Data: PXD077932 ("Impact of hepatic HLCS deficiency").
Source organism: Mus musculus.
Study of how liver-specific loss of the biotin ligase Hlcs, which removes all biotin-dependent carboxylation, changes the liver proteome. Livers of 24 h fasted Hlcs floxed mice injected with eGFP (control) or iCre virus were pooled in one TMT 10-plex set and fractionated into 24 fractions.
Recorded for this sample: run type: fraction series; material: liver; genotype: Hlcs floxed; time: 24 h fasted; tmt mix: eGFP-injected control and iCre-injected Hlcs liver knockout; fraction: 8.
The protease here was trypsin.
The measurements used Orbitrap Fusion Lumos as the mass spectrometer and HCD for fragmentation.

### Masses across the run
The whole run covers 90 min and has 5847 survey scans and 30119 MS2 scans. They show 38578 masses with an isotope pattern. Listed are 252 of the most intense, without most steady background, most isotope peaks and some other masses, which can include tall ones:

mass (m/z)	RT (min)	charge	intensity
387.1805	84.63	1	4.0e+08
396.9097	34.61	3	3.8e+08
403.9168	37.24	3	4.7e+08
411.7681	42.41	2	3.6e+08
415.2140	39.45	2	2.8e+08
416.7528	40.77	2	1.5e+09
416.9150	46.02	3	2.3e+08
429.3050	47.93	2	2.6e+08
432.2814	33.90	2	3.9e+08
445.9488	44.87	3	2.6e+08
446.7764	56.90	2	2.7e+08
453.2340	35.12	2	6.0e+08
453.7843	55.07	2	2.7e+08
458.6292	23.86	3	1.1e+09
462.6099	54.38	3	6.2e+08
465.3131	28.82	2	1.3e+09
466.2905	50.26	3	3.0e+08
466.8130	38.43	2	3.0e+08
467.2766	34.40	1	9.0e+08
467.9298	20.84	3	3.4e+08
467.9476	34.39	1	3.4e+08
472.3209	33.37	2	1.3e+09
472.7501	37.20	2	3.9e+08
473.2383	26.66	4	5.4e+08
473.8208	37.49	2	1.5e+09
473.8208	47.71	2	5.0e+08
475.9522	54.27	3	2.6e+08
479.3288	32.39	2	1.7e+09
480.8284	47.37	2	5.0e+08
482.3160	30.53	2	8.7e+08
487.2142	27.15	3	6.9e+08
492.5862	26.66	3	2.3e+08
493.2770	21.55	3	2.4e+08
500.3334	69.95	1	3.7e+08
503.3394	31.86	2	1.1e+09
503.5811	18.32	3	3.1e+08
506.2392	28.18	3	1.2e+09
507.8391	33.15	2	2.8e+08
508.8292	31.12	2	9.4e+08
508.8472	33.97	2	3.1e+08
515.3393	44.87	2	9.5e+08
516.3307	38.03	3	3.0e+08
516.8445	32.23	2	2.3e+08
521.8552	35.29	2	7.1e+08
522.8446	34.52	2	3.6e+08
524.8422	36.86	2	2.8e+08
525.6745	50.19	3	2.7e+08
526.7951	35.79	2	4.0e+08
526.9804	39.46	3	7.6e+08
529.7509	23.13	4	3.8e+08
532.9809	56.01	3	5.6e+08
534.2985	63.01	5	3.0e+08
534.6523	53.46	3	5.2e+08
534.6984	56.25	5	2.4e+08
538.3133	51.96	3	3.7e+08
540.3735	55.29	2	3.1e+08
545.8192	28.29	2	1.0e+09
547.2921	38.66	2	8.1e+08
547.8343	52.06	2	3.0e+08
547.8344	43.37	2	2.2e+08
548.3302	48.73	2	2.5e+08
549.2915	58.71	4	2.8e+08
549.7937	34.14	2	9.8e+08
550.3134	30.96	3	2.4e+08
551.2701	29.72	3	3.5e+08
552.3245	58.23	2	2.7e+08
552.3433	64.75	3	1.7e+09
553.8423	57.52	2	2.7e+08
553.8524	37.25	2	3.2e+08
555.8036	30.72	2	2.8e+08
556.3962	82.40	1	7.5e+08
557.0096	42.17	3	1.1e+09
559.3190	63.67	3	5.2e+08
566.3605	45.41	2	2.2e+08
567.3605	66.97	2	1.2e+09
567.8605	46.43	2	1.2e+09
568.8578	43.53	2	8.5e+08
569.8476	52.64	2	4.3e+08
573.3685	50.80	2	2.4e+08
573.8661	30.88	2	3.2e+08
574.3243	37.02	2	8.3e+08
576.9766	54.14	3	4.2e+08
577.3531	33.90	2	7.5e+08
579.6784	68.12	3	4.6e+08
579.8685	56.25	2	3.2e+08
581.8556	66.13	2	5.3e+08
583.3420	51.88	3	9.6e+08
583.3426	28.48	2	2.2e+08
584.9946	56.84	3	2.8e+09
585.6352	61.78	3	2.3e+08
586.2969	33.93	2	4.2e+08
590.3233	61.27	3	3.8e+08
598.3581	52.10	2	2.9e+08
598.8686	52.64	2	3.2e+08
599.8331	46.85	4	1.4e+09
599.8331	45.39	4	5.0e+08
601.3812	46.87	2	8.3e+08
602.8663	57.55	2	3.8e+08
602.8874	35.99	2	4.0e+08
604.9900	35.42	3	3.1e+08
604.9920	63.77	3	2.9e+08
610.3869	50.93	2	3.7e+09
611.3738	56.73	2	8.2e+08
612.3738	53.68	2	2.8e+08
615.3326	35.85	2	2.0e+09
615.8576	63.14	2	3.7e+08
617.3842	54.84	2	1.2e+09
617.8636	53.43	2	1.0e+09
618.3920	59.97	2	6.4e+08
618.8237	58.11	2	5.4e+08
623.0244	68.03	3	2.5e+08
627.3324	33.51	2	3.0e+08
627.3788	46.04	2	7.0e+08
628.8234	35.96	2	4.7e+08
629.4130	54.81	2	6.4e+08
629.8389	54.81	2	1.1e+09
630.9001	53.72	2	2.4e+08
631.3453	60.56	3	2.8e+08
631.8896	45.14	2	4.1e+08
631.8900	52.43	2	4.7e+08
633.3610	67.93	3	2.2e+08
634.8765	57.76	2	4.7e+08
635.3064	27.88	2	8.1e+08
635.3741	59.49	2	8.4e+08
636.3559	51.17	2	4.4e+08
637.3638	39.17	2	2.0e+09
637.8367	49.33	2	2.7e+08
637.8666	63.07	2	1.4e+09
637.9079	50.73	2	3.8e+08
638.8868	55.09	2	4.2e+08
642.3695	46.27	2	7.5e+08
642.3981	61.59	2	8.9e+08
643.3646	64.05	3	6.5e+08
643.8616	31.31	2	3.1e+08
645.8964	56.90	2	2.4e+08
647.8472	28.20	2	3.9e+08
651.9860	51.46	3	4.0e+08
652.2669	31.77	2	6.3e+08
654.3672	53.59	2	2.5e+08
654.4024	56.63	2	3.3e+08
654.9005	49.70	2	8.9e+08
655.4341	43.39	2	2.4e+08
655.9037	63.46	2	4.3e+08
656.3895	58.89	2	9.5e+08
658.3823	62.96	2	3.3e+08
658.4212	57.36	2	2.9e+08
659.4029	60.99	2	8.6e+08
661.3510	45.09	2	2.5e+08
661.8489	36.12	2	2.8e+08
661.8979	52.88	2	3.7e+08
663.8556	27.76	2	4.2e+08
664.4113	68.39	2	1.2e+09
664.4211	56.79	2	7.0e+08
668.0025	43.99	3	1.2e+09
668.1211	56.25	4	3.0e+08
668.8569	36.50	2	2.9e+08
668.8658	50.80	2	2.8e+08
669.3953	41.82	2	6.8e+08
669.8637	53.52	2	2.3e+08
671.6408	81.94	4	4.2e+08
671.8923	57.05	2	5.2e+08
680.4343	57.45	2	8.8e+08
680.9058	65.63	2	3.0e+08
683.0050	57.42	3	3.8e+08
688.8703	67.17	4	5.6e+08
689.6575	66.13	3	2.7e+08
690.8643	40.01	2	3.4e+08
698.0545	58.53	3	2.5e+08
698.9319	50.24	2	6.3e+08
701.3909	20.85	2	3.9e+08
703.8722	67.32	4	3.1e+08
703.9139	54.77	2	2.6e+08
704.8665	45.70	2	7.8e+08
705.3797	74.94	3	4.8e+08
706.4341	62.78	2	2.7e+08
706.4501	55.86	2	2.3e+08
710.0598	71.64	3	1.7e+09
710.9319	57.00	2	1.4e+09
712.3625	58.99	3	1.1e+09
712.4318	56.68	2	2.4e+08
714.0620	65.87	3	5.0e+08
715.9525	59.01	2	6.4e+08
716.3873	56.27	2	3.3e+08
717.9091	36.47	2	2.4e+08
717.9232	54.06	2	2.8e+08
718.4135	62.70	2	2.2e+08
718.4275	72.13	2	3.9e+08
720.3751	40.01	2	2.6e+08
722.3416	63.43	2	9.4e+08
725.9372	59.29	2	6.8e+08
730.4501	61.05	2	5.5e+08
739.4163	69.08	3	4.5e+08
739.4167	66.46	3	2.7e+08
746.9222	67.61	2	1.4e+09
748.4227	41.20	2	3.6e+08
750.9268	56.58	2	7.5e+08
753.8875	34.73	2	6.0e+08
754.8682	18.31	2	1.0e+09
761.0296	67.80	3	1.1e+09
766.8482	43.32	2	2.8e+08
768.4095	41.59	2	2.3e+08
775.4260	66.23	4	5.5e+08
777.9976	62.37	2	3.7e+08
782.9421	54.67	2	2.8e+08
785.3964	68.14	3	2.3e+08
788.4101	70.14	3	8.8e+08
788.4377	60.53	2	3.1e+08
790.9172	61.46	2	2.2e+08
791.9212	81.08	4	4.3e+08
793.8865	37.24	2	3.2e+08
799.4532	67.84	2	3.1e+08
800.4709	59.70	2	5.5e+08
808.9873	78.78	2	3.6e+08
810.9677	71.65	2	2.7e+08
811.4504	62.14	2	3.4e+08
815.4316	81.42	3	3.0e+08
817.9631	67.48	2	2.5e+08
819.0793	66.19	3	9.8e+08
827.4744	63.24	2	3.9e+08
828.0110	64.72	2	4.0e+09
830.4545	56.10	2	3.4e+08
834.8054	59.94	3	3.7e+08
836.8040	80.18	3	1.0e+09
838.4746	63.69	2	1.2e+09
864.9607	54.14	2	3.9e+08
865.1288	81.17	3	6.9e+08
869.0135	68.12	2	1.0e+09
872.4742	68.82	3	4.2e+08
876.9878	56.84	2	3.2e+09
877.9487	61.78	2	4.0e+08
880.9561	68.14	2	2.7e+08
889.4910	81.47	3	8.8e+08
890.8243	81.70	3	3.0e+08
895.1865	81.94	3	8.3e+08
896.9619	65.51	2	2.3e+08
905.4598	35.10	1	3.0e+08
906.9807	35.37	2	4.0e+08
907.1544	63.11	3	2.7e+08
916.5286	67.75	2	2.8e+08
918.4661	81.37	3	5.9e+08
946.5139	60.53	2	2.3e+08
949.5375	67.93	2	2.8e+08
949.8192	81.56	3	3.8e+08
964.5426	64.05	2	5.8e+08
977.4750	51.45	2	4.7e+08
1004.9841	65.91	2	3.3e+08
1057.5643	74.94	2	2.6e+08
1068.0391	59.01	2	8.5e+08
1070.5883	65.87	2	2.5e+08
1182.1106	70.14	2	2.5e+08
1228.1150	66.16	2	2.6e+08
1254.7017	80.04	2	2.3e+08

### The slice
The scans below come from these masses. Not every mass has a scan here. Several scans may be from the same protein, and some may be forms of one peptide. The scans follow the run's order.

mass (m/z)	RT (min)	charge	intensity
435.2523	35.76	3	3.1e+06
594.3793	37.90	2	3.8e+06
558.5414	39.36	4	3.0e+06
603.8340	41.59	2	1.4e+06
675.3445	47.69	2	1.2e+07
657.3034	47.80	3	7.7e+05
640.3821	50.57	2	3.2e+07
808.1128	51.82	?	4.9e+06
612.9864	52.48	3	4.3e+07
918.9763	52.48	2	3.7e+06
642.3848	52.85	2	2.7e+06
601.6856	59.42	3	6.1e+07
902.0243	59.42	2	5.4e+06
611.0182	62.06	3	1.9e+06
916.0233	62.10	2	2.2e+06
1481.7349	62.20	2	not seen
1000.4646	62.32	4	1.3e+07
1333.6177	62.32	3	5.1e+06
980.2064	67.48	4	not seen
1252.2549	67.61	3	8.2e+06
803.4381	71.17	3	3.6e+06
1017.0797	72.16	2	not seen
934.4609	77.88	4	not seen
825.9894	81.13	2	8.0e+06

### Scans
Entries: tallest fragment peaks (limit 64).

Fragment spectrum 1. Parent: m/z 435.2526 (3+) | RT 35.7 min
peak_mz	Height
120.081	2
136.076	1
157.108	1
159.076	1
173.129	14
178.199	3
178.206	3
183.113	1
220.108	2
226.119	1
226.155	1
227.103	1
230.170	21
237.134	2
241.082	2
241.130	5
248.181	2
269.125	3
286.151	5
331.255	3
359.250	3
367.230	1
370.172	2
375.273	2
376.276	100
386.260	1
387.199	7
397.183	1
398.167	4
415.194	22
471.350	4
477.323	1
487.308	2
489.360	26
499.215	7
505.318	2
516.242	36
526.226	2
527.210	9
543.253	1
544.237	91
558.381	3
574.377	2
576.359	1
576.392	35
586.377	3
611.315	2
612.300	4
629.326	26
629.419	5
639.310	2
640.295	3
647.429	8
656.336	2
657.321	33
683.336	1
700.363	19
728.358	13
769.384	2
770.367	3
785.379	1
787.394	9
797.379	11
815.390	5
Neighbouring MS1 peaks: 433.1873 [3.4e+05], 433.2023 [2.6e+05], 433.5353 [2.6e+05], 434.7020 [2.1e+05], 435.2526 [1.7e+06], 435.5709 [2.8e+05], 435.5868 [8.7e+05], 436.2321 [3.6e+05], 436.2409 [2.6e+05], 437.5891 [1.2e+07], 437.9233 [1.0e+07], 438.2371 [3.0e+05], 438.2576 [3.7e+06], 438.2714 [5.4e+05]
Putative peptide: REEELASLK(+229.16)
Match confidence: 0.99
Peaks accounted for: 159.076: int(AS); 230.170: intact tag; 269.125: b2-NH3; 286.151: b2; 359.250: y1-NH3; 376.276: y1; 387.199: a3; 397.183: b3-H2O; 398.167: b3-NH3; 415.194: b3; 471.350: y2-H2O; 489.360: y2; 516.242: a4; 526.226: b4-H2O; 527.210: b4-NH3; 544.237: b4; 558.381: y3-H2O; 576.392: y3; 629.326: a5; 629.419: y4-H2O; 639.310: b5-H2O; 640.295: b5-NH3; 647.429: y4; 657.321: b5; 700.363: a6; 728.358: b6; 787.394: a7; 797.379: b7-H2O; 815.390: b7

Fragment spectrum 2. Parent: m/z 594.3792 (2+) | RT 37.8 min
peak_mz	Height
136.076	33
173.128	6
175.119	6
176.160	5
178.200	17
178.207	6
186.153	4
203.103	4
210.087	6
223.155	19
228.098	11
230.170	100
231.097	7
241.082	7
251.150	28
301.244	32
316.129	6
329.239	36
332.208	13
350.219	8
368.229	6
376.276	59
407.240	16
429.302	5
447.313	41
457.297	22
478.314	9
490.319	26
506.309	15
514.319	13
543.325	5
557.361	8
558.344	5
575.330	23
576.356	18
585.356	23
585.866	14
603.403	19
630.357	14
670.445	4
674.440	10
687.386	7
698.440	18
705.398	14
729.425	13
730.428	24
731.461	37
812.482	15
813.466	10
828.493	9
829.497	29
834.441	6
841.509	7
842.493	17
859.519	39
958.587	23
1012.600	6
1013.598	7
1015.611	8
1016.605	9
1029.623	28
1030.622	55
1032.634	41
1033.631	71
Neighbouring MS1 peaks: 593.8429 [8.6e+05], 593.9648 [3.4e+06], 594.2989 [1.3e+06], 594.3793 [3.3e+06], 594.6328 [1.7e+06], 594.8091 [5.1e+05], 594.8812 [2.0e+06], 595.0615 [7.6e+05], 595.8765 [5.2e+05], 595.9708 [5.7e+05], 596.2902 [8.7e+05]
Putative peptide: (+229.16)-VQGALNK(+229.16)
Match confidence: 0.99
Peaks accounted for: 230.170: intact tag; 301.244: a1; 329.239: b1; 376.276: y1; 429.302: a2; 457.297: b2; 490.319: y2; 514.319: b3; 557.361: a4; 585.356: b4; 585.866: precursor-NH3(2+); 603.403: y3; 670.445: a5; 674.440: y4; 698.440: b5; 731.461: y5; 812.482: b6; 842.493: y6-NH3; 859.519: y6

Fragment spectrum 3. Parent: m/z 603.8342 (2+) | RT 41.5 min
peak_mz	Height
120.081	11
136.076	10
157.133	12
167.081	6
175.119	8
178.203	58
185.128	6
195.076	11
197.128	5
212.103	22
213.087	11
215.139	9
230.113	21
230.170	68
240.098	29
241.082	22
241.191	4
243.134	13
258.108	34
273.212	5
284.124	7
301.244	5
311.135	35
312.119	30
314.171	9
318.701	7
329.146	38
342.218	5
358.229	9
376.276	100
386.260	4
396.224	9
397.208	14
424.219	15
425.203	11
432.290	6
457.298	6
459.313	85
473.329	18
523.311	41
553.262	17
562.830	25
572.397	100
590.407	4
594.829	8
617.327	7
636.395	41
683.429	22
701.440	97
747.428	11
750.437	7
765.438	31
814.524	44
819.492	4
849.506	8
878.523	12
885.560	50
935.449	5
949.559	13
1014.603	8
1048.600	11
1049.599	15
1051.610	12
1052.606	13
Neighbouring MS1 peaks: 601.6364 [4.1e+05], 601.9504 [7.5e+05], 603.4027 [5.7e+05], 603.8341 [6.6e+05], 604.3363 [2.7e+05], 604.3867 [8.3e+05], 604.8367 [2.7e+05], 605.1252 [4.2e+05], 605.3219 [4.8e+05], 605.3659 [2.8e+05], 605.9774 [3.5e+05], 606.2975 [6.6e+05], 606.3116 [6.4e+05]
Putative peptide: QEALELM(+15.99)K(+229.16)
Match confidence: 0.99
Peaks accounted for: 230.113: a2; 230.170: intact tag; 240.098: b2-H2O; 241.082: b2-NH3; 258.108: b2; 311.135: b3-H2O; 312.119: b3-NH3; 314.171: int(EAL); 329.146: b3; 376.276: y1; 424.219: b4-H2O; 425.203: b4-NH3; 459.313: y2-CH4SO; 523.311: y2; 553.262: b5-H2O; 572.397: y3-CH4SO; 594.829: precursor-H2O(2+); 636.395: y3; 701.440: y4-CH4SO; 747.428: y4-H2O; 765.438: y4; 814.524: y5-CH4SO; 878.523: y5; 885.560: y6-CH4SO; 949.559: y6; 1014.603: y7-CH4SO

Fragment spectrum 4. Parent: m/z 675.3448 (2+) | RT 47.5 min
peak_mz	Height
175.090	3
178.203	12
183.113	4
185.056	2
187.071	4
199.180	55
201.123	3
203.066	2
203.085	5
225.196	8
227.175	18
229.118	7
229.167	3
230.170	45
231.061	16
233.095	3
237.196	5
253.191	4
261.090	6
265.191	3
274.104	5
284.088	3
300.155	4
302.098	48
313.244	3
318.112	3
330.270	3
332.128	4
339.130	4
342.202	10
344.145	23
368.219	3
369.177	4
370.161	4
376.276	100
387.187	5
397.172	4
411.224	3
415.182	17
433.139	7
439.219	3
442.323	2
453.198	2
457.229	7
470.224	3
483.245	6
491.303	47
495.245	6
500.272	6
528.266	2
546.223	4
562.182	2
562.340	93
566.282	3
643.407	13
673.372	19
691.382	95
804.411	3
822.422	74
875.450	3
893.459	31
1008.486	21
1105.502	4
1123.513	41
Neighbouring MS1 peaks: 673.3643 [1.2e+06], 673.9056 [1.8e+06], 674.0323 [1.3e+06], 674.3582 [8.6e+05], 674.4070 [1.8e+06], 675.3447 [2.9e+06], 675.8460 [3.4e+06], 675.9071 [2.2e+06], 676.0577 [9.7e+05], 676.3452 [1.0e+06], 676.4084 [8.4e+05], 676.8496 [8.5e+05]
Putative peptide: LLDDAMEADK(+229.16)
Match confidence: 0.99
Peaks accounted for: 175.090: int(AM-CO); 187.071: int(DA); 199.180: a2; 201.123: int(LD-CO); 203.066: int(DD-CO); 203.085: int(AM); 227.175: b2; 229.118: int(LD); 230.170: intact tag; 231.061: int(DD); 233.095: int(ME-CO); 261.090: int(ME); 302.098: int(DDA); 318.112: int(DAM); 332.128: int(AME); 342.202: b3; 344.145: int(LDD); 376.276: y1; 415.182: int(LDDA); 433.139: int(DDAM); 439.219: b4-H2O; 457.229: b4; 491.303: y2; 500.272: a5; 528.266: b5; 562.340: y3; 673.372: y4-H2O; 691.382: y4; 804.411: y5-H2O; 822.422: y5; 875.450: y6-H2O; 893.459: y6; 1008.486: y7; 1105.502: y8-H2O; 1123.513: y8

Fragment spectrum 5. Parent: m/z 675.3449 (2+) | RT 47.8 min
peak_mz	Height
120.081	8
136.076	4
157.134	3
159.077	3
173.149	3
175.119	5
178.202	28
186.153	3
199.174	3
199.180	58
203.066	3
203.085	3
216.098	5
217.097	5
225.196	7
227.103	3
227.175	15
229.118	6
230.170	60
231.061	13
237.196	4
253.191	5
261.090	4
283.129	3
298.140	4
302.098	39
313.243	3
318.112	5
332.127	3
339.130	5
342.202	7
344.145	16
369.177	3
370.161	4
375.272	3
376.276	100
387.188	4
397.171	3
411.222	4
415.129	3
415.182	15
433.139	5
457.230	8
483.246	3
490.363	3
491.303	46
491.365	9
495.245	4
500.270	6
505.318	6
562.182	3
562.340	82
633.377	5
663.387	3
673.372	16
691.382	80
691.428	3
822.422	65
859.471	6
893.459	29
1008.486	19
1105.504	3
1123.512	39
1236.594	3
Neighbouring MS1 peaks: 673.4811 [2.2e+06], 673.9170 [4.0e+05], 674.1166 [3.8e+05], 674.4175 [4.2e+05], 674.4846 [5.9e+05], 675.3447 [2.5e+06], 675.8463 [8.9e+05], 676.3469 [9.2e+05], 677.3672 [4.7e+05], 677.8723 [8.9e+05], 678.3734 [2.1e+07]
The same precursor as scan 4 and at about the same time. Shared peaks include that scan's y1, y2, y3, y4, y5, y6, y7 and y8.
Putative peptide: LLDDAMEADK(+229.16)
Match confidence: 0.99
Peaks accounted for: 199.180: a2; 203.066: int(DD-CO); 203.085: int(AM); 227.175: b2; 229.118: int(LD); 230.170: intact tag; 231.061: int(DD); 261.090: int(ME); 302.098: int(DDA); 318.112: int(DAM); 332.127: int(AME); 342.202: b3; 344.145: int(LDD); 376.276: y1; 415.182: int(LDDA); 433.139: int(DDAM); 457.230: b4; 491.303: y2; 562.340: y3; 673.372: y4-H2O; 691.382: y4; 822.422: y5; 893.459: y6; 1008.486: y7; 1105.504: y8-H2O; 1123.512: y8; 1236.594: y9

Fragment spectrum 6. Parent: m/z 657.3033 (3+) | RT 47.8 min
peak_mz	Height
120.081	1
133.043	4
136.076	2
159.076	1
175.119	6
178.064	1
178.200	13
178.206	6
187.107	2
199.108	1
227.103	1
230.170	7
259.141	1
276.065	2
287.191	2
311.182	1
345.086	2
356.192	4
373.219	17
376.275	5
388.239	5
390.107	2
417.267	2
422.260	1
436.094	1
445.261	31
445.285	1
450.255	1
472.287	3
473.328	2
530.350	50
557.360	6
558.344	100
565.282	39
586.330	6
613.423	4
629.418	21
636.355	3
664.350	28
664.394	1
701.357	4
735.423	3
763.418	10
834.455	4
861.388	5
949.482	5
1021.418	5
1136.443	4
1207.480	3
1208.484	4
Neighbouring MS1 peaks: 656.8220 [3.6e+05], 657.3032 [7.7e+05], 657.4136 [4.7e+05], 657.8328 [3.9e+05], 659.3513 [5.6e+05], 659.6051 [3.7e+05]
Putative peptide: (+229.16)-GYDVVADC(+57.02)C(+57.02)DNVPTR
Match confidence: 0.99
Peaks accounted for: 133.043: imm. C(cam); 136.076: imm. Y; 175.119: y1; 230.170: intact tag; 259.141: y2-NH3; 287.191: b1; 356.192: y3-NH3; 373.219: y3; 390.107: int(C(+57.02)DN); 422.260: a2; 436.094: int(DC(+57.02)C(+57.02)); 450.255: b2; 472.287: y4; 565.282: b3; 586.330: y5; 636.355: a4; 664.350: b4; 701.357: y6; 735.423: a5; 763.418: b5; 834.455: b6; 861.388: y7; 949.482: b7; 1021.418: y8; 1136.443: y9; 1207.480: y10; 1208.484: y10 M+1

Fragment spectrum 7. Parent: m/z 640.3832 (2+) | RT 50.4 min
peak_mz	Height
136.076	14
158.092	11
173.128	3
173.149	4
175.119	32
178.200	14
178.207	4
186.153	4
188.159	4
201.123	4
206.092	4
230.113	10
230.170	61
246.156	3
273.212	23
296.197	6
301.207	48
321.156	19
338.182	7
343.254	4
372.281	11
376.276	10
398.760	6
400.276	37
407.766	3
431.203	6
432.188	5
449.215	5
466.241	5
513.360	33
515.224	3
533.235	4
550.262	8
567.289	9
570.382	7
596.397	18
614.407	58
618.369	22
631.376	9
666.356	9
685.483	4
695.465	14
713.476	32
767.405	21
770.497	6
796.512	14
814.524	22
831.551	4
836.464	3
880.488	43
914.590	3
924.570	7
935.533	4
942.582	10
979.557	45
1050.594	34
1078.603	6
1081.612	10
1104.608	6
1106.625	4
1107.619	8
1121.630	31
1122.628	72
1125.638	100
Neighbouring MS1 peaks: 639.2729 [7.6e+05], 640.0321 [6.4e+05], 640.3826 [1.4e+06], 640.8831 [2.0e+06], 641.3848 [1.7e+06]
Putative peptide: (+229.16)-AVLTVTQYR
Match confidence: 0.99
Peaks accounted for: 136.076: imm. Y; 158.092: y1-NH3; 173.128: int(TV-CO); 175.119: y1; 201.123: int(TV); 230.113: int(TQ); 230.170: intact tag; 273.212: a1; 301.207: b1; 321.156: y2-NH3; 338.182: y2; 372.281: a2; 400.276: b2; 449.215: y3-NH3; 466.241: y3; 513.360: b3; 550.262: y4-NH3; 567.289: y4; 596.397: b4-H2O; 614.407: b4; 631.376: precursor-H2O(2+); 666.356: y5; 685.483: a5; 695.465: b5-H2O; 713.476: b5; 767.405: y6; 796.512: b6-H2O; 814.524: b6; 880.488: y7; 914.590: a7; 924.570: b7-H2O; 942.582: b7; 979.557: y8

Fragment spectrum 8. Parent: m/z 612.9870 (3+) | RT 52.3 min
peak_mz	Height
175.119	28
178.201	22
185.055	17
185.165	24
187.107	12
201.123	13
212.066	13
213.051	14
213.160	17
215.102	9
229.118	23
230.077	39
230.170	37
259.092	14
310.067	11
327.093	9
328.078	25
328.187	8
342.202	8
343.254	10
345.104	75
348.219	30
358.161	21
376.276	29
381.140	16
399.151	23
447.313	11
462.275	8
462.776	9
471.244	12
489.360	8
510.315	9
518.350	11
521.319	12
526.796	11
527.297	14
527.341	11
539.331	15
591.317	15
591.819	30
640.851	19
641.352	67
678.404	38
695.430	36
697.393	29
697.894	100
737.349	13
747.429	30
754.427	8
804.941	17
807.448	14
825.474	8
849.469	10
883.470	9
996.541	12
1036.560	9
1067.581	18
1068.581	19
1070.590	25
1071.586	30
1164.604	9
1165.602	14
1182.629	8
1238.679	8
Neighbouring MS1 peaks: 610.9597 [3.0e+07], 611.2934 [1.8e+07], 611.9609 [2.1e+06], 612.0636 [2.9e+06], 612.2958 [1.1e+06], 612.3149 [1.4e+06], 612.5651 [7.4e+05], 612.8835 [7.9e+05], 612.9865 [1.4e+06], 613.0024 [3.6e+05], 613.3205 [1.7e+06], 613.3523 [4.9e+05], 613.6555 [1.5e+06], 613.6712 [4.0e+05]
Putative peptide: DNDVLVEEVEPAPVRR
Match confidence: 0.99
Peaks accounted for: 175.119: y1; 212.066: b2-H2O; 213.051: b2-NH3; 230.077: b2; 327.093: b3-H2O; 328.078: b3-NH3; 328.187: int(DVL); 342.202: int(LVE); 345.104: b3; 348.219: y6(2+); 358.161: int(VEE); 462.275: y8(2+); 462.776: y8(2+) M+1; 471.244: int(LVEE); 510.315: y4-NH3; 521.319: int(PAPVR); 526.796: y9(2+); 527.297: y9(2+) M+1; 527.341: y4; 591.317: y10(2+); 640.851: y11(2+); 678.404: y6-NH3; 695.430: y6; 697.393: y12(2+); 807.448: y7-NH3; 1164.604: y10-NH3

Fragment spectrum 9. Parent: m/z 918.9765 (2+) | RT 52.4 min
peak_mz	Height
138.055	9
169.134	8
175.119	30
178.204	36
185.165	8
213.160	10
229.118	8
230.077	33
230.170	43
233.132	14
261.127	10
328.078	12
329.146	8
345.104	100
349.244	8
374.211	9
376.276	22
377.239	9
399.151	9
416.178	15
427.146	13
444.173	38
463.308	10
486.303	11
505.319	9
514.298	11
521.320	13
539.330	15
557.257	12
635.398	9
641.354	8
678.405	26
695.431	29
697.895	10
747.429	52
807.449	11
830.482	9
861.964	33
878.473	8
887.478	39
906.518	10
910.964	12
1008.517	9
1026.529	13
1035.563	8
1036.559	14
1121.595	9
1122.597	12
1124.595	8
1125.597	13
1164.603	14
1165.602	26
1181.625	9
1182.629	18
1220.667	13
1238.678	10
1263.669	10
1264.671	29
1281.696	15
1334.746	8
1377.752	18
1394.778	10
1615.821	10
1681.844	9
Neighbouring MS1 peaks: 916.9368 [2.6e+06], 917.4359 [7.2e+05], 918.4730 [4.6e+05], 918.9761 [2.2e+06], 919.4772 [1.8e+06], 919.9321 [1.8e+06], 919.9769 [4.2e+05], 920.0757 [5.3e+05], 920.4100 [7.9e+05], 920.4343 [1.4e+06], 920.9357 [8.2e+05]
Same neutral mass as scan 8, at another charge and at about the same time. Shared peaks include scan 8's b2, b3, y1 and y6.
Putative peptide: DNDVLVEEVEPAPVRR
Match confidence: 0.90
Peaks accounted for: 175.119: y1; 230.077: b2; 328.078: b3-NH3; 329.146: int(NDV); 345.104: b3; 416.178: a4; 427.146: b4-NH3; 444.173: b4; 521.320: int(PAPVR); 557.257: b5; 678.405: y6-NH3; 695.431: y6; 807.449: y7-NH3; 906.518: y8-NH3; 1035.563: y9-NH3; 1164.603: y10-NH3; 1181.625: y10; 1263.669: y11-NH3

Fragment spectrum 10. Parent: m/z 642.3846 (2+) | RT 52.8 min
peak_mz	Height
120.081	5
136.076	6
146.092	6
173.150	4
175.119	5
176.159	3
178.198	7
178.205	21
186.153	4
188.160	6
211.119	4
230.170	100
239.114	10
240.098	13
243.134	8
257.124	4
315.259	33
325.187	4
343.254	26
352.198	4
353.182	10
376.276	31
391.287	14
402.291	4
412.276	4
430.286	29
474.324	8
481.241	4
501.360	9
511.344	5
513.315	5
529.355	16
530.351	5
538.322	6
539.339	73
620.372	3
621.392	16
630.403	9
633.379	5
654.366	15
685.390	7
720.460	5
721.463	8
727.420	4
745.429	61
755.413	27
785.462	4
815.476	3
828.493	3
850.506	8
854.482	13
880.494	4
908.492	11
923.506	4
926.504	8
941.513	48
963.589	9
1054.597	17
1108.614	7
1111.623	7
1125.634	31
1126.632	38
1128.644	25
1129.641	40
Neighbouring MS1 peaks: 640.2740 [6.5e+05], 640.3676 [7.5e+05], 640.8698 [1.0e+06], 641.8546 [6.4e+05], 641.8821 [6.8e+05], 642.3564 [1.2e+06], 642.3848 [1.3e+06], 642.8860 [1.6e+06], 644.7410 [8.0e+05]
Putative peptide: (+229.16)-ISVTDYK(+229.16)
Match confidence: 0.99
Peaks accounted for: 136.076: imm. Y; 230.170: intact tag; 315.259: a1; 343.254: b1; 376.276: y1; 402.291: a2; 412.276: b2-H2O; 430.286: b2; 501.360: a3; 511.344: b3-H2O; 529.355: b3; 539.339: y2; 630.403: b4; 633.379: precursor-H2O(2+); 654.366: y3; 727.420: b5-H2O; 745.429: b5; 755.413: y4; 854.482: y5; 880.494: a6; 908.492: b6; 923.506: y6-H2O; 941.513: y6

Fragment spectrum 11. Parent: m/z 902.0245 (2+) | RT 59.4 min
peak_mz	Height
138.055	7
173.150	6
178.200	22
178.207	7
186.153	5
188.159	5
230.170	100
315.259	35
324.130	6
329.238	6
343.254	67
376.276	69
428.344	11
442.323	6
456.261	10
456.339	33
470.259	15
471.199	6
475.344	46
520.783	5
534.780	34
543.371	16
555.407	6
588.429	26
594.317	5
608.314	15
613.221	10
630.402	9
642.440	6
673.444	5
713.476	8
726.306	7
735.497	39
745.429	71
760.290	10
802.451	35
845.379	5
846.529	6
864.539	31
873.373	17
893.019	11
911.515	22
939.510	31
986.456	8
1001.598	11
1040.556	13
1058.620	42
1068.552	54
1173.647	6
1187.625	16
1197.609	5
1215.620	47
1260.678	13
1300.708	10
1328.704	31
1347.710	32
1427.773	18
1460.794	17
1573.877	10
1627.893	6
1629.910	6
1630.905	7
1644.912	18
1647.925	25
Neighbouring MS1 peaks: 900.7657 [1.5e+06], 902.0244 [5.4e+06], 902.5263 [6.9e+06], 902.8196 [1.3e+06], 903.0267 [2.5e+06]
Putative peptide: (+229.16)-LISSDGHEFIVK(+229.16)
Match confidence: 0.99
Peaks accounted for: 230.170: intact tag; 315.259: a1; 324.130: int(GHE); 343.254: b1; 376.276: y1; 428.344: a2; 456.339: b2; 470.259: b7(2+); 471.199: int(GHEF); 475.344: y2; 534.780: b8(2+); 543.371: b3; 588.429: y3; 608.314: b9(2+); 630.402: b4; 735.497: y4; 745.429: b5; 802.451: b6; 846.529: y5-H2O; 864.539: y5; 893.019: precursor-H2O(2+); 911.515: a7; 939.510: b7; 1001.598: y6; 1040.556: a8; 1058.620: y7; 1068.552: b8; 1173.647: y8; 1187.625: a9; 1197.609: b9-H2O; 1215.620: b9; 1260.678: y9; 1300.708: a10; 1328.704: b10; 1347.710: y10; 1427.773: b11; 1460.794: y11

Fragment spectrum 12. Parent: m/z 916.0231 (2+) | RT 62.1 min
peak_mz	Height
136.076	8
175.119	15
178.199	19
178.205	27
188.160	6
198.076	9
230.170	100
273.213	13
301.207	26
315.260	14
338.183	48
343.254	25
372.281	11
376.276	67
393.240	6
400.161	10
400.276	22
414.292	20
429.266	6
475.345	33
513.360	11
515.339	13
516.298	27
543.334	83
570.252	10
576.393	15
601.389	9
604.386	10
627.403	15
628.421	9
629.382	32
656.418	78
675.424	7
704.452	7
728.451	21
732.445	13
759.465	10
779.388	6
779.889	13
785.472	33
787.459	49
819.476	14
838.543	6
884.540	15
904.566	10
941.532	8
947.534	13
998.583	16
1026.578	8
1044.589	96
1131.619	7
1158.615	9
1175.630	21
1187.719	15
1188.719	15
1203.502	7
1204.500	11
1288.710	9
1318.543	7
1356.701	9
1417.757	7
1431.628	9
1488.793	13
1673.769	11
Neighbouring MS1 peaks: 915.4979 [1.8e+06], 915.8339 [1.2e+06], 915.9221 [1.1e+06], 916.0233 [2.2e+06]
Putative peptide: (+229.16)-IAELMPGASGAEVK(+229.16)
Match confidence: 0.99
Peaks accounted for: 230.170: intact tag; 315.260: a1; 343.254: b1; 376.276: y1; 414.292: b2; 475.345: y2; 515.339: a3; 543.334: b3; 604.386: y3; 628.421: a4; 656.418: b4; 675.424: y4; 732.445: y5; 759.465: a5; 787.459: b5; 819.476: y6; 941.532: b7; 947.534: y8; 1026.578: y9-H2O; 1044.589: y9; 1175.630: y10; 1288.710: y11; 1356.701: b12; 1417.757: y12; 1488.793: y13
Likely also present: (+229.16)-AGASIVGVNC(+57.02)HFDPSVSLQTVK(+229.16), charge 3, m/z 915.50; its peaks: 429.266: b3; 516.298: b4; 576.393: y3; 629.382: b5; 704.452: y4; 728.451: b6; 785.472: b7; 884.540: b8; 904.566: y6; 998.583: b9; 1158.615: b10; 1187.719: y9

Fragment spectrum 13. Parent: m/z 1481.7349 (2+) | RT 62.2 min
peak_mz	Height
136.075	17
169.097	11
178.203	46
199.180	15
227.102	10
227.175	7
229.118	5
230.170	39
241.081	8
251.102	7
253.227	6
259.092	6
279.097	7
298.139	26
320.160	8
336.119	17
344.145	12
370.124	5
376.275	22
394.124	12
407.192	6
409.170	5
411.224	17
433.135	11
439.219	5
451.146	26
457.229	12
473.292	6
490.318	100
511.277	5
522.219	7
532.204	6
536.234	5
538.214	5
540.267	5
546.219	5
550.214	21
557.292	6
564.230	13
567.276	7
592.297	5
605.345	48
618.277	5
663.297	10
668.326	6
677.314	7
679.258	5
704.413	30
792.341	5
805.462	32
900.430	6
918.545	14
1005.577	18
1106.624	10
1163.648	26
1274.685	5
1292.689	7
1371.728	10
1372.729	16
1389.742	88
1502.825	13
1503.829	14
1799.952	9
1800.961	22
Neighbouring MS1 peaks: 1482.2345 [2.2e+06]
Putative peptide: LIDDYGVEEEPAELPEGTSLTVDNK(+229.16)
Match confidence: 0.99
Peaks accounted for: 136.075: imm. Y; 169.097: int(PA); 199.180: a2; 227.102: int(EP); 227.175: b2; 229.118: int(ID); 230.170: intact tag; 241.081: int(EE-H2O); 251.102: int(DY-CO); 259.092: int(EE); 279.097: int(DY); 298.139: int(EPA); 320.160: int(YGV); 336.119: int(DYG); 344.145: int(IDD); 376.275: y1; 394.124: int(DDY); 411.224: int(PAEL); 439.219: b4-H2O; 451.146: int(DDYG); 457.229: b4; 473.292: y2-NH3; 490.318: y2; 605.345: y3; 677.314: b6; 704.413: y4; 805.462: y5; 918.545: y6; 1005.577: y7; 1106.624: y8; 1163.648: y9; 1274.685: y10-H2O; 1292.689: y10; 1371.728: y11-H2O; 1372.729: y11-H2O M+1; 1389.742: y11; 1502.825: y12; 1503.829: y12 M+1; 1799.952: y15

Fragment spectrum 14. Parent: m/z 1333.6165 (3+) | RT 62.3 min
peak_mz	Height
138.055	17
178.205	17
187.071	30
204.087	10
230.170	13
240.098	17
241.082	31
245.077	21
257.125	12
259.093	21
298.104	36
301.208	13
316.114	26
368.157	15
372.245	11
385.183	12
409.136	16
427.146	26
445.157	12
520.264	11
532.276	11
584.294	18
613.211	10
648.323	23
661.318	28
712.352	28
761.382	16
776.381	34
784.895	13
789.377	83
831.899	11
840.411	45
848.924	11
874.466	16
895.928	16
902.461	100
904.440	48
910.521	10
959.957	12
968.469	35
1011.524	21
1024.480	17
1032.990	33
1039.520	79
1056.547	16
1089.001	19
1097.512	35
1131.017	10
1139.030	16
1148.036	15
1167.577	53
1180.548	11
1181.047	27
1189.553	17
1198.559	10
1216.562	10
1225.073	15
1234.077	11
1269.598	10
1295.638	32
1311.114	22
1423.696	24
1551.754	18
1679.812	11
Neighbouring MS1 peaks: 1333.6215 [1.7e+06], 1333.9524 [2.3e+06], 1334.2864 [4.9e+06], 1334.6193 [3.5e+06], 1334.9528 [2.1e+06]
Putative peptide: (+229.16)-AAC(+57.02)EQLHQQQQQQQEETTAATLLLQGEEEGEED
Match confidence: 0.99
Peaks accounted for: 187.071: int(GE); 230.170: intact tag; 241.082: int(EE-H2O); 245.077: y2-H2O; 257.125: int(QQ); 259.093: int(EE); 298.104: int(GEE-H2O); 301.208: b1; 316.114: int(GEE); 372.245: b2; 385.183: int(QQQ); 445.157: int(GEEE); 520.264: b7(2+); 532.276: b3; 584.294: b8(2+); 648.323: b9(2+); 661.318: b4; 712.352: b10(2+); 761.382: a5; 776.381: b11(2+); 789.377: b5; 831.899: b12-NH3(2+); 840.411: b12(2+); 874.466: a6; 895.928: b13-NH3(2+); 902.461: b6; 904.440: b13(2+); 959.957: b14-NH3(2+); 968.469: b14(2+); 1011.524: a7; 1024.480: b15-NH3(2+); 1032.990: b15(2+); 1039.520: b7; 1089.001: b16-NH3(2+); 1097.512: b16(2+); 1139.030: b17-H2O(2+); 1148.036: b17(2+); 1167.577: b8; 1189.553: b18-H2O(2+); 1198.559: b18(2+); 1225.073: b19-H2O(2+); 1234.077: b19(2+); 1269.598: b20(2+); 1295.638: b9; 1311.114: b21-H2O(2+); 1423.696: b10; 1551.754: b11; 1679.812: b12

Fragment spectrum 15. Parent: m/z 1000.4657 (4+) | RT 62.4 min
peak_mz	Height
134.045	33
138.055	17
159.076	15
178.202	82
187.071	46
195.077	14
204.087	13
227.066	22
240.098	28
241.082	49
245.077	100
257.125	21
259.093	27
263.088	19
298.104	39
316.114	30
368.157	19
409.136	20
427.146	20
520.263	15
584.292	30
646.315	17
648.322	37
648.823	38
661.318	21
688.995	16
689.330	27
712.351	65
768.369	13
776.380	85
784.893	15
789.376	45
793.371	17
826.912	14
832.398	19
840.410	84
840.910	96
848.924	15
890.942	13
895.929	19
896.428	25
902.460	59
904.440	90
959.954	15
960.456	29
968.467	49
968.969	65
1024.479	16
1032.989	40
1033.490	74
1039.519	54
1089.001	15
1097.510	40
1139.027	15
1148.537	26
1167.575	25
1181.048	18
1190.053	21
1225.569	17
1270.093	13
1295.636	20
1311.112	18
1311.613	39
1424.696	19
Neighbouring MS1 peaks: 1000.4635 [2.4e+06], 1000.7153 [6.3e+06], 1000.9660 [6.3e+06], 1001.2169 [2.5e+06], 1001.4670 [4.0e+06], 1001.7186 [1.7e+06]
The same neutral mass as scan 14, at another charge and at about the same time. The peaks in common include scan 14's b9(2+), b10(2+), b11(2+), b12(2+), b13(2+), b14(2+), b15(2+) and b16(2+).
Putative peptide: (+229.16)-AAC(+57.02)EQLHQQQQQQQEETTAATLLLQGEEEGEED
Match confidence: 0.90
Peaks accounted for: 134.045: y1; 159.076: int(GE-CO); 187.071: int(GE); 241.082: int(EE-H2O); 245.077: y2-H2O; 257.125: int(QQ); 259.093: int(EE); 263.088: y2; 298.104: int(GEE-H2O); 316.114: int(GEE); 520.263: b7(2+); 584.292: b8(2+); 648.322: b9(2+); 648.823: b9(2+) M+1; 661.318: b4; 712.351: b10(2+); 776.380: b11(2+); 789.376: b5; 840.410: b12(2+); 840.910: b12(2+) M+1; 895.929: b13-NH3(2+); 896.428: b13-NH3(2+) M+1; 902.460: b6; 904.440: b13(2+); 959.954: b14-NH3(2+); 960.456: b14-NH3(2+) M+1; 968.467: b14(2+); 968.969: b14(2+) M+1; 1024.479: b15-NH3(2+); 1032.989: b15(2+); 1033.490: b15(2+) M+1; 1039.519: b7; 1089.001: b16-NH3(2+); 1097.510: b16(2+); 1139.027: b17-H2O(2+); 1167.575: b8; 1190.053: b18-NH3(2+); 1225.569: b19-NH3(2+); 1295.636: b9; 1311.112: b21-H2O(2+); 1311.613: b21-NH3(2+); 1424.696: b23-NH3(2+)

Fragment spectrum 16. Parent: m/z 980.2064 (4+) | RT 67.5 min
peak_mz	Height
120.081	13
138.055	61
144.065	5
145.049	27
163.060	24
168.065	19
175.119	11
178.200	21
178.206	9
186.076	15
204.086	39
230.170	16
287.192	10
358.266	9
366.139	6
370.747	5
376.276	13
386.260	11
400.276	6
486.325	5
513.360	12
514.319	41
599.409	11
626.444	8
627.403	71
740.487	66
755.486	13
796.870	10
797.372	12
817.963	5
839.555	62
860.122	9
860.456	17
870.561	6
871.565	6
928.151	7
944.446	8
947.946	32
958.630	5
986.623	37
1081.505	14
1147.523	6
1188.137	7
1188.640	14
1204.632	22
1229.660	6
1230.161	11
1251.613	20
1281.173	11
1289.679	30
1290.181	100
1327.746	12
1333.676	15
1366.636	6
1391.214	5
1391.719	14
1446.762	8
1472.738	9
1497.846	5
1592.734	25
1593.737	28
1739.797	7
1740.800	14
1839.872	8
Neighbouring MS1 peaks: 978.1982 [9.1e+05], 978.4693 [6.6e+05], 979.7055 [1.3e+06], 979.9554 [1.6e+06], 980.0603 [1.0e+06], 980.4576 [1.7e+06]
Putative peptide: (+229.16)-GVQIIVFPEDGIHGFN(+1540.53)FTR picked at isotope +2
Match confidence: 0.90
Peaks accounted for: 120.081: imm. F; 138.055: HexNAc fragment; 144.065: HexNAc fragment; 168.065: HexNAc-2H2O; 175.119: y1; 186.076: HexNAc-H2O; 204.086: HexNAc; 230.170: intact tag; 287.192: b1; 358.266: a2; 366.139: HexHexNAc; 386.260: b2; 486.325: a3; 514.319: b3; 599.409: a4; 627.403: b4; 740.487: b5; 817.963: b13(2+); 839.555: b6; 860.122: Y1(3+); 860.456: Y1(3+) M+1; 958.630: a7; 986.623: b7; 1188.137: Y0(2+); 1188.640: Y0(2+) M+1; 1289.679: Y1(2+); 1290.181: Y1(2+) M+1; 1327.746: b10; 1391.214: Y2(2+); 1391.719: Y2(2+) M+1; 1497.846: b12

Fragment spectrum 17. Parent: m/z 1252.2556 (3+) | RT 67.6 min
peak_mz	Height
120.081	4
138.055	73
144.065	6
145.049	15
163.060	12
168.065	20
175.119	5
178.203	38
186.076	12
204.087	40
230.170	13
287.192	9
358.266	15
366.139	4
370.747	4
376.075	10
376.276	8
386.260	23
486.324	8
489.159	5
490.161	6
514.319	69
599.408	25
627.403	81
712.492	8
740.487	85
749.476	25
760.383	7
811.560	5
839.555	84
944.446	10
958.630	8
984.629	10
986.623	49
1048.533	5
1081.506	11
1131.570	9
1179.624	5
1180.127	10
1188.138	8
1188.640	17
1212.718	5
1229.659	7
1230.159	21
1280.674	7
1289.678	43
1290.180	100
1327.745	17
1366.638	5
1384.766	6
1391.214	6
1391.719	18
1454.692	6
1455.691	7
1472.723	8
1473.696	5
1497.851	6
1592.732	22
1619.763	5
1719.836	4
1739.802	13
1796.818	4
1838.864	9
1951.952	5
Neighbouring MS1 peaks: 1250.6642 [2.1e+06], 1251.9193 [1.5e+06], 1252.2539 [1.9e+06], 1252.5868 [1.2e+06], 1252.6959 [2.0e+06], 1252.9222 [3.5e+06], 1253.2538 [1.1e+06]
Putative peptide: (+229.16)-GVQIIVFPEDGIHGFN(+1378.48)FTR picked at isotope +1
Match confidence: 0.90
Peaks accounted for: 120.081: imm. F; 138.055: HexNAc fragment; 144.065: HexNAc fragment; 168.065: HexNAc-2H2O; 175.119: y1; 186.076: HexNAc-H2O; 204.087: HexNAc; 230.170: intact tag; 287.192: b1; 358.266: a2; 366.139: HexHexNAc; 386.260: b2; 486.324: a3; 514.319: b3; 599.408: a4; 627.403: b4; 712.492: a5; 740.487: b5; 811.560: a6; 839.555: b6; 958.630: a7; 986.623: b7; 1048.533: y9; 1188.138: Y0(2+); 1188.640: Y0(2+) M+1; 1212.718: b9; 1289.678: Y1(2+); 1290.180: Y1(2+) M+1; 1327.745: b10; 1384.766: b11; 1391.214: Y2(2+); 1391.719: Y2(2+) M+1; 1497.851: b12

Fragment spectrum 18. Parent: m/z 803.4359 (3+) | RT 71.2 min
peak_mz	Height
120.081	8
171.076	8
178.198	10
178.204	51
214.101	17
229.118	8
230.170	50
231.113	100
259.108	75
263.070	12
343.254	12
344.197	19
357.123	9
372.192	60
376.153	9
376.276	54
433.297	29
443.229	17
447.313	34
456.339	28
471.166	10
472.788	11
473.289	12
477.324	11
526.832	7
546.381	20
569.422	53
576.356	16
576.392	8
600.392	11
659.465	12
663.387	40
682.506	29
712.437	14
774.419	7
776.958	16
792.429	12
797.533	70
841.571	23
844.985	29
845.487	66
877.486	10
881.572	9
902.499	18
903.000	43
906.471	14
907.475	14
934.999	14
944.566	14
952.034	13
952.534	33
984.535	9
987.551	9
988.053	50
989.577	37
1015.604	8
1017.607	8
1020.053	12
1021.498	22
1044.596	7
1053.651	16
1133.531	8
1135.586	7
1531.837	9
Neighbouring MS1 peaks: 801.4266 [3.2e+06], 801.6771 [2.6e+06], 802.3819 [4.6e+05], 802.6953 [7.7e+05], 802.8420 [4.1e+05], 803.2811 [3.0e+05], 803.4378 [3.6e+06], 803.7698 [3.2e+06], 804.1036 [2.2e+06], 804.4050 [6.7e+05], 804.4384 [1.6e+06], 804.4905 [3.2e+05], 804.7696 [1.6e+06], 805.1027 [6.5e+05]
Putative peptide: (+229.16)-ILLLDM(+15.99)ATSALDNESEAK(+229.16)
Match confidence: 0.99
Peaks accounted for: 230.170: intact tag; 343.254: b1; 376.153: int(LDM(+15.99)); 376.276: y1; 447.313: y2; 456.339: b2; 569.422: b3; 576.356: y3; 663.387: y4; 682.506: b4; 774.419: y5-H2O; 792.429: y5; 797.533: b5; 906.471: y6; 907.475: y6 M+1; 944.566: b6; 1015.604: b7; 1021.498: y7

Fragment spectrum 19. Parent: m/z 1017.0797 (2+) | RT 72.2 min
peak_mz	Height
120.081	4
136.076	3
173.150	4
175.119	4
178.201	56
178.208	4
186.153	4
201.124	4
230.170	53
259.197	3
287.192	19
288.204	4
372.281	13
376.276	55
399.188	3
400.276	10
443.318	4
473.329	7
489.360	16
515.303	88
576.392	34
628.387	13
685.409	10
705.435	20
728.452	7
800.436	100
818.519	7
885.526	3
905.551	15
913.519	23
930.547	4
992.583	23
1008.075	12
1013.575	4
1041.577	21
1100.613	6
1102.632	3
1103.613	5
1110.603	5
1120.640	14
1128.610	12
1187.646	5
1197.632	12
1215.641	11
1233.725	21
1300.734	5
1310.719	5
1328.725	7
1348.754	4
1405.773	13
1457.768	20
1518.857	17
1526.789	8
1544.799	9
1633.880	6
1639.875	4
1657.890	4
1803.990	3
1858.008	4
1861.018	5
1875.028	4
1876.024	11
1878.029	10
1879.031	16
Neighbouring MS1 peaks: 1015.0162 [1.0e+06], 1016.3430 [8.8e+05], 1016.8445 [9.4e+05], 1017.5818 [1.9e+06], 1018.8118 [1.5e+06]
Putative peptide: (+229.16)-GIDLGDIQSSIESIK(+229.16)
Match confidence: 0.99
Peaks accounted for: 201.124: int(SI); 230.170: intact tag; 259.197: a1; 287.192: b1; 372.281: a2; 376.276: y1; 400.276: b2; 489.360: y2; 515.303: b3; 576.392: y3; 628.387: b4; 685.409: b5; 705.435: y4; 800.436: b6; 818.519: y5; 885.526: a7; 905.551: y6; 913.519: b7; 992.583: y7; 1008.075: precursor-H2O(2+); 1041.577: b8; 1100.613: a9; 1102.632: y8-H2O; 1103.613: y8-NH3; 1110.603: b9-H2O; 1120.640: y8; 1128.610: b9; 1187.646: a10; 1197.632: b10-H2O; 1215.641: b10; 1233.725: y9; 1300.734: a11; 1310.719: b11-H2O; 1328.725: b11; 1348.754: y10; 1405.773: y11; 1457.768: b12; 1518.857: y12; 1526.789: b13-H2O; 1544.799: b13; 1633.880: y13; 1639.875: b14-H2O; 1657.890: b14

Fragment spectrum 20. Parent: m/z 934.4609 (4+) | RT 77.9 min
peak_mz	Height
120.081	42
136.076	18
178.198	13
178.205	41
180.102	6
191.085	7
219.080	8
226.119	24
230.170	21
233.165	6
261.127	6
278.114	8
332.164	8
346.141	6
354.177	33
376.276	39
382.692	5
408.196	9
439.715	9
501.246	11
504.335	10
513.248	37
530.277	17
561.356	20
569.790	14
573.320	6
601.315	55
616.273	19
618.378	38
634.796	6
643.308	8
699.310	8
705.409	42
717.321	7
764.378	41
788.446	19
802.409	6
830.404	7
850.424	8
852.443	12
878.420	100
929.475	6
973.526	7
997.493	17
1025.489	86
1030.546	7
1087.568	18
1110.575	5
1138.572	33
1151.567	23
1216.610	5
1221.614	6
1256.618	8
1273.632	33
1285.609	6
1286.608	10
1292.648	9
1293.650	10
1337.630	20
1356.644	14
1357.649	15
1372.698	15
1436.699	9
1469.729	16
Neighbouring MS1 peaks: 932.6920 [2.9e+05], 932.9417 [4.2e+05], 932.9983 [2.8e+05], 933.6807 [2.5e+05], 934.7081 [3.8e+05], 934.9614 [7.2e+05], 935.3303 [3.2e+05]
Putative peptide: (+229.16)-DANAYNFIM(+15.99)ALPQQFDTLVGEGGGQM(+15.99)SGGQK(+229.16)
Match confidence: 0.99
Peaks accounted for: 120.081: imm. F; 136.076: imm. Y; 191.085: int(M(+15.99)A-CO); 219.080: int(M(+15.99)A); 226.119: int(PQ); 230.170: intact tag; 261.127: int(IM(+15.99)); 278.114: int(YN); 332.164: int(IM(+15.99)A); 354.177: int(PQQ); 376.276: y1; 408.196: int(FIM(+15.99)); 501.246: int(PQQF); 504.335: y2; 513.248: b3-NH3; 530.277: b3; 561.356: y3; 573.320: a4; 601.315: b4; 616.273: int(PQQFD); 618.378: y4; 705.409: y5; 717.321: int(PQQFDT); 764.378: b5; 788.446: y6-CH4SO; 850.424: a6; 852.443: y6; 878.420: b6; 973.526: y8-CH4SO; 997.493: a7; 1025.489: b7; 1030.546: y9-CH4SO; 1087.568: y10-CH4SO; 1110.575: a8; 1138.572: b8; 1151.567: y10; 1216.610: y22-H2O(2+); 1221.614: b9-CH4SO; 1273.632: y12-CH4SO; 1285.609: b9; 1292.648: b10-CH4SO; 1293.650: b10-CH4SO M+1; 1337.630: y12; 1356.644: b10; 1357.649: b10 M+1; 1372.698: y13-CH4SO; 1436.699: y13; 1469.729: b11

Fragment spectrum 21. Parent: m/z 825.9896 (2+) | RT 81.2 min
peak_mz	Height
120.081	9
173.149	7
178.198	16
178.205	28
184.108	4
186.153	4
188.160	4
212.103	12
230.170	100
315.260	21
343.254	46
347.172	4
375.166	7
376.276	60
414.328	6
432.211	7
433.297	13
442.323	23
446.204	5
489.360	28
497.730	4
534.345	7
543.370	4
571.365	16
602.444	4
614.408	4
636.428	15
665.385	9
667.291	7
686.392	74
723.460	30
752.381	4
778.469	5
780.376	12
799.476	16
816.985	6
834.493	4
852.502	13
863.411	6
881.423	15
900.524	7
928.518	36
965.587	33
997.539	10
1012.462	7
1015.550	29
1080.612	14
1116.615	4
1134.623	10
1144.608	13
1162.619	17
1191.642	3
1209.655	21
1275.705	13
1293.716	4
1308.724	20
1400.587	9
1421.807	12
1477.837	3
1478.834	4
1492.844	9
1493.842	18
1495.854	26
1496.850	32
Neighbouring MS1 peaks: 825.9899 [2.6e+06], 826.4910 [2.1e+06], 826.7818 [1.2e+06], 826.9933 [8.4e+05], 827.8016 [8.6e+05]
Putative peptide: (+229.16)-LVEDLESFLK(+229.16)
Match confidence: 0.99
Peaks accounted for: 120.081: imm. F; 230.170: intact tag; 315.260: a1; 343.254: b1; 376.276: y1; 414.328: a2; 442.323: b2; 489.360: y2; 543.370: a3; 571.365: b3; 636.428: y3; 686.392: b4; 723.460: y4; 799.476: b5; 816.985: precursor-H2O(2+); 834.493: y5-H2O; 852.502: y5; 900.524: a6; 928.518: b6; 965.587: y6; 997.539: b7-H2O; 1015.550: b7; 1080.612: y7; 1134.623: a8; 1144.608: b8-H2O; 1162.619: b8; 1191.642: y8-H2O; 1209.655: y8; 1275.705: b9; 1308.724: y9

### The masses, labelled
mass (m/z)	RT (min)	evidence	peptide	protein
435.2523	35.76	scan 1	REEELASLK(+229.16)	Mocs3
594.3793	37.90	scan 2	(+229.16)-VQGALNK(+229.16)	Abcb11
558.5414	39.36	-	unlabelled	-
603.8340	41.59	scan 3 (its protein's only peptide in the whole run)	QEALELM(+15.99)K(+229.16)	Btd (rests on one peptide)
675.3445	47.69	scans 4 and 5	LLDDAMEADK(+229.16)	Glod4
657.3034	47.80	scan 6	(+229.16)-GYDVVADC(+57.02)C(+57.02)DNVPTR	Mocs3
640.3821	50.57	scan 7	(+229.16)-AVLTVTQYR	Acad11
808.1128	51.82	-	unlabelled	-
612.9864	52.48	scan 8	DNDVLVEEVEPAPVRR	Abcb11
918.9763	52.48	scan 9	DNDVLVEEVEPAPVRR	Abcb11
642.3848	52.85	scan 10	(+229.16)-ISVTDYK(+229.16)	Mocs3
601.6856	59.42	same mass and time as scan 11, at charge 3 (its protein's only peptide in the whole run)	(+229.16)-LISSDGHEFIVK(+229.16)	Eloc (rests on one peptide)
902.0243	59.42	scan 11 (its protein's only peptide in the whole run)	(+229.16)-LISSDGHEFIVK(+229.16)	Eloc (rests on one peptide)
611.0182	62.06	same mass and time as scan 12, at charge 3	(+229.16)-IAELMPGASGAEVK(+229.16)	Psmc5
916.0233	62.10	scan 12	(+229.16)-IAELMPGASGAEVK(+229.16)	Psmc5
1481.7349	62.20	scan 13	LIDDYGVEEEPAELPEGTSLTVDNK(+229.16)	Pura
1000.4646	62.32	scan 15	(+229.16)-AAC(+57.02)EQLHQQQQQQQEETTAATLLLQGEEEGEED	Pura
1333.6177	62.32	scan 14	(+229.16)-AAC(+57.02)EQLHQQQQQQQEETTAATLLLQGEEEGEED	Pura
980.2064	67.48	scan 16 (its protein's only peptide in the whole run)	(+229.16)-GVQIIVFPEDGIHGFN(+1540.53)FTR picked at isotope +2	Btd (rests on one peptide)
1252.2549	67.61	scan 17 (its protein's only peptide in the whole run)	(+229.16)-GVQIIVFPEDGIHGFN(+1378.48)FTR picked at isotope +1	Btd (rests on one peptide)
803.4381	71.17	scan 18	(+229.16)-ILLLDM(+15.99)ATSALDNESEAK(+229.16)	Abcb11
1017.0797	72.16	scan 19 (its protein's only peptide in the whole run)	(+229.16)-GIDLGDIQSSIESIK(+229.16)	Osbpl8 (rests on one peptide)
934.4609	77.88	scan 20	(+229.16)-DANAYNFIM(+15.99)ALPQQFDTLVGEGGGQM(+15.99)SGGQK(+229.16)	Abcb11
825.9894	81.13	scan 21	(+229.16)-LVEDLESFLK(+229.16)	Atp1b3

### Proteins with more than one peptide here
- Scans 1, 6 and 10: 3 peptides of Adenylyltransferase and sulfurtransferase MOCS3 (Mocs3, A2BDX3). These scans cover residues 17-25, 172-186 and 336-342 of its 460 residues.
- Scans 2, 8, 9, 18 and 20: 4 peptides of Bile salt export pump (Abcb11, Q9QY30). These scans cover residues 534-564, 579-603 and 728-743 of its 1321 residues.
- Scans 3, 16 and 17: 2 peptides of Biotinidase (Btd, Q8CIF4). These scans cover residues 57-64 and 81-99 of its 520 residues.
- Scans 13, 14 and 15: 2 peptides of Transcriptional activator protein Pur-alpha (Pura, P42669). These scans cover residues 204-228 and 289-321 of its 321 residues.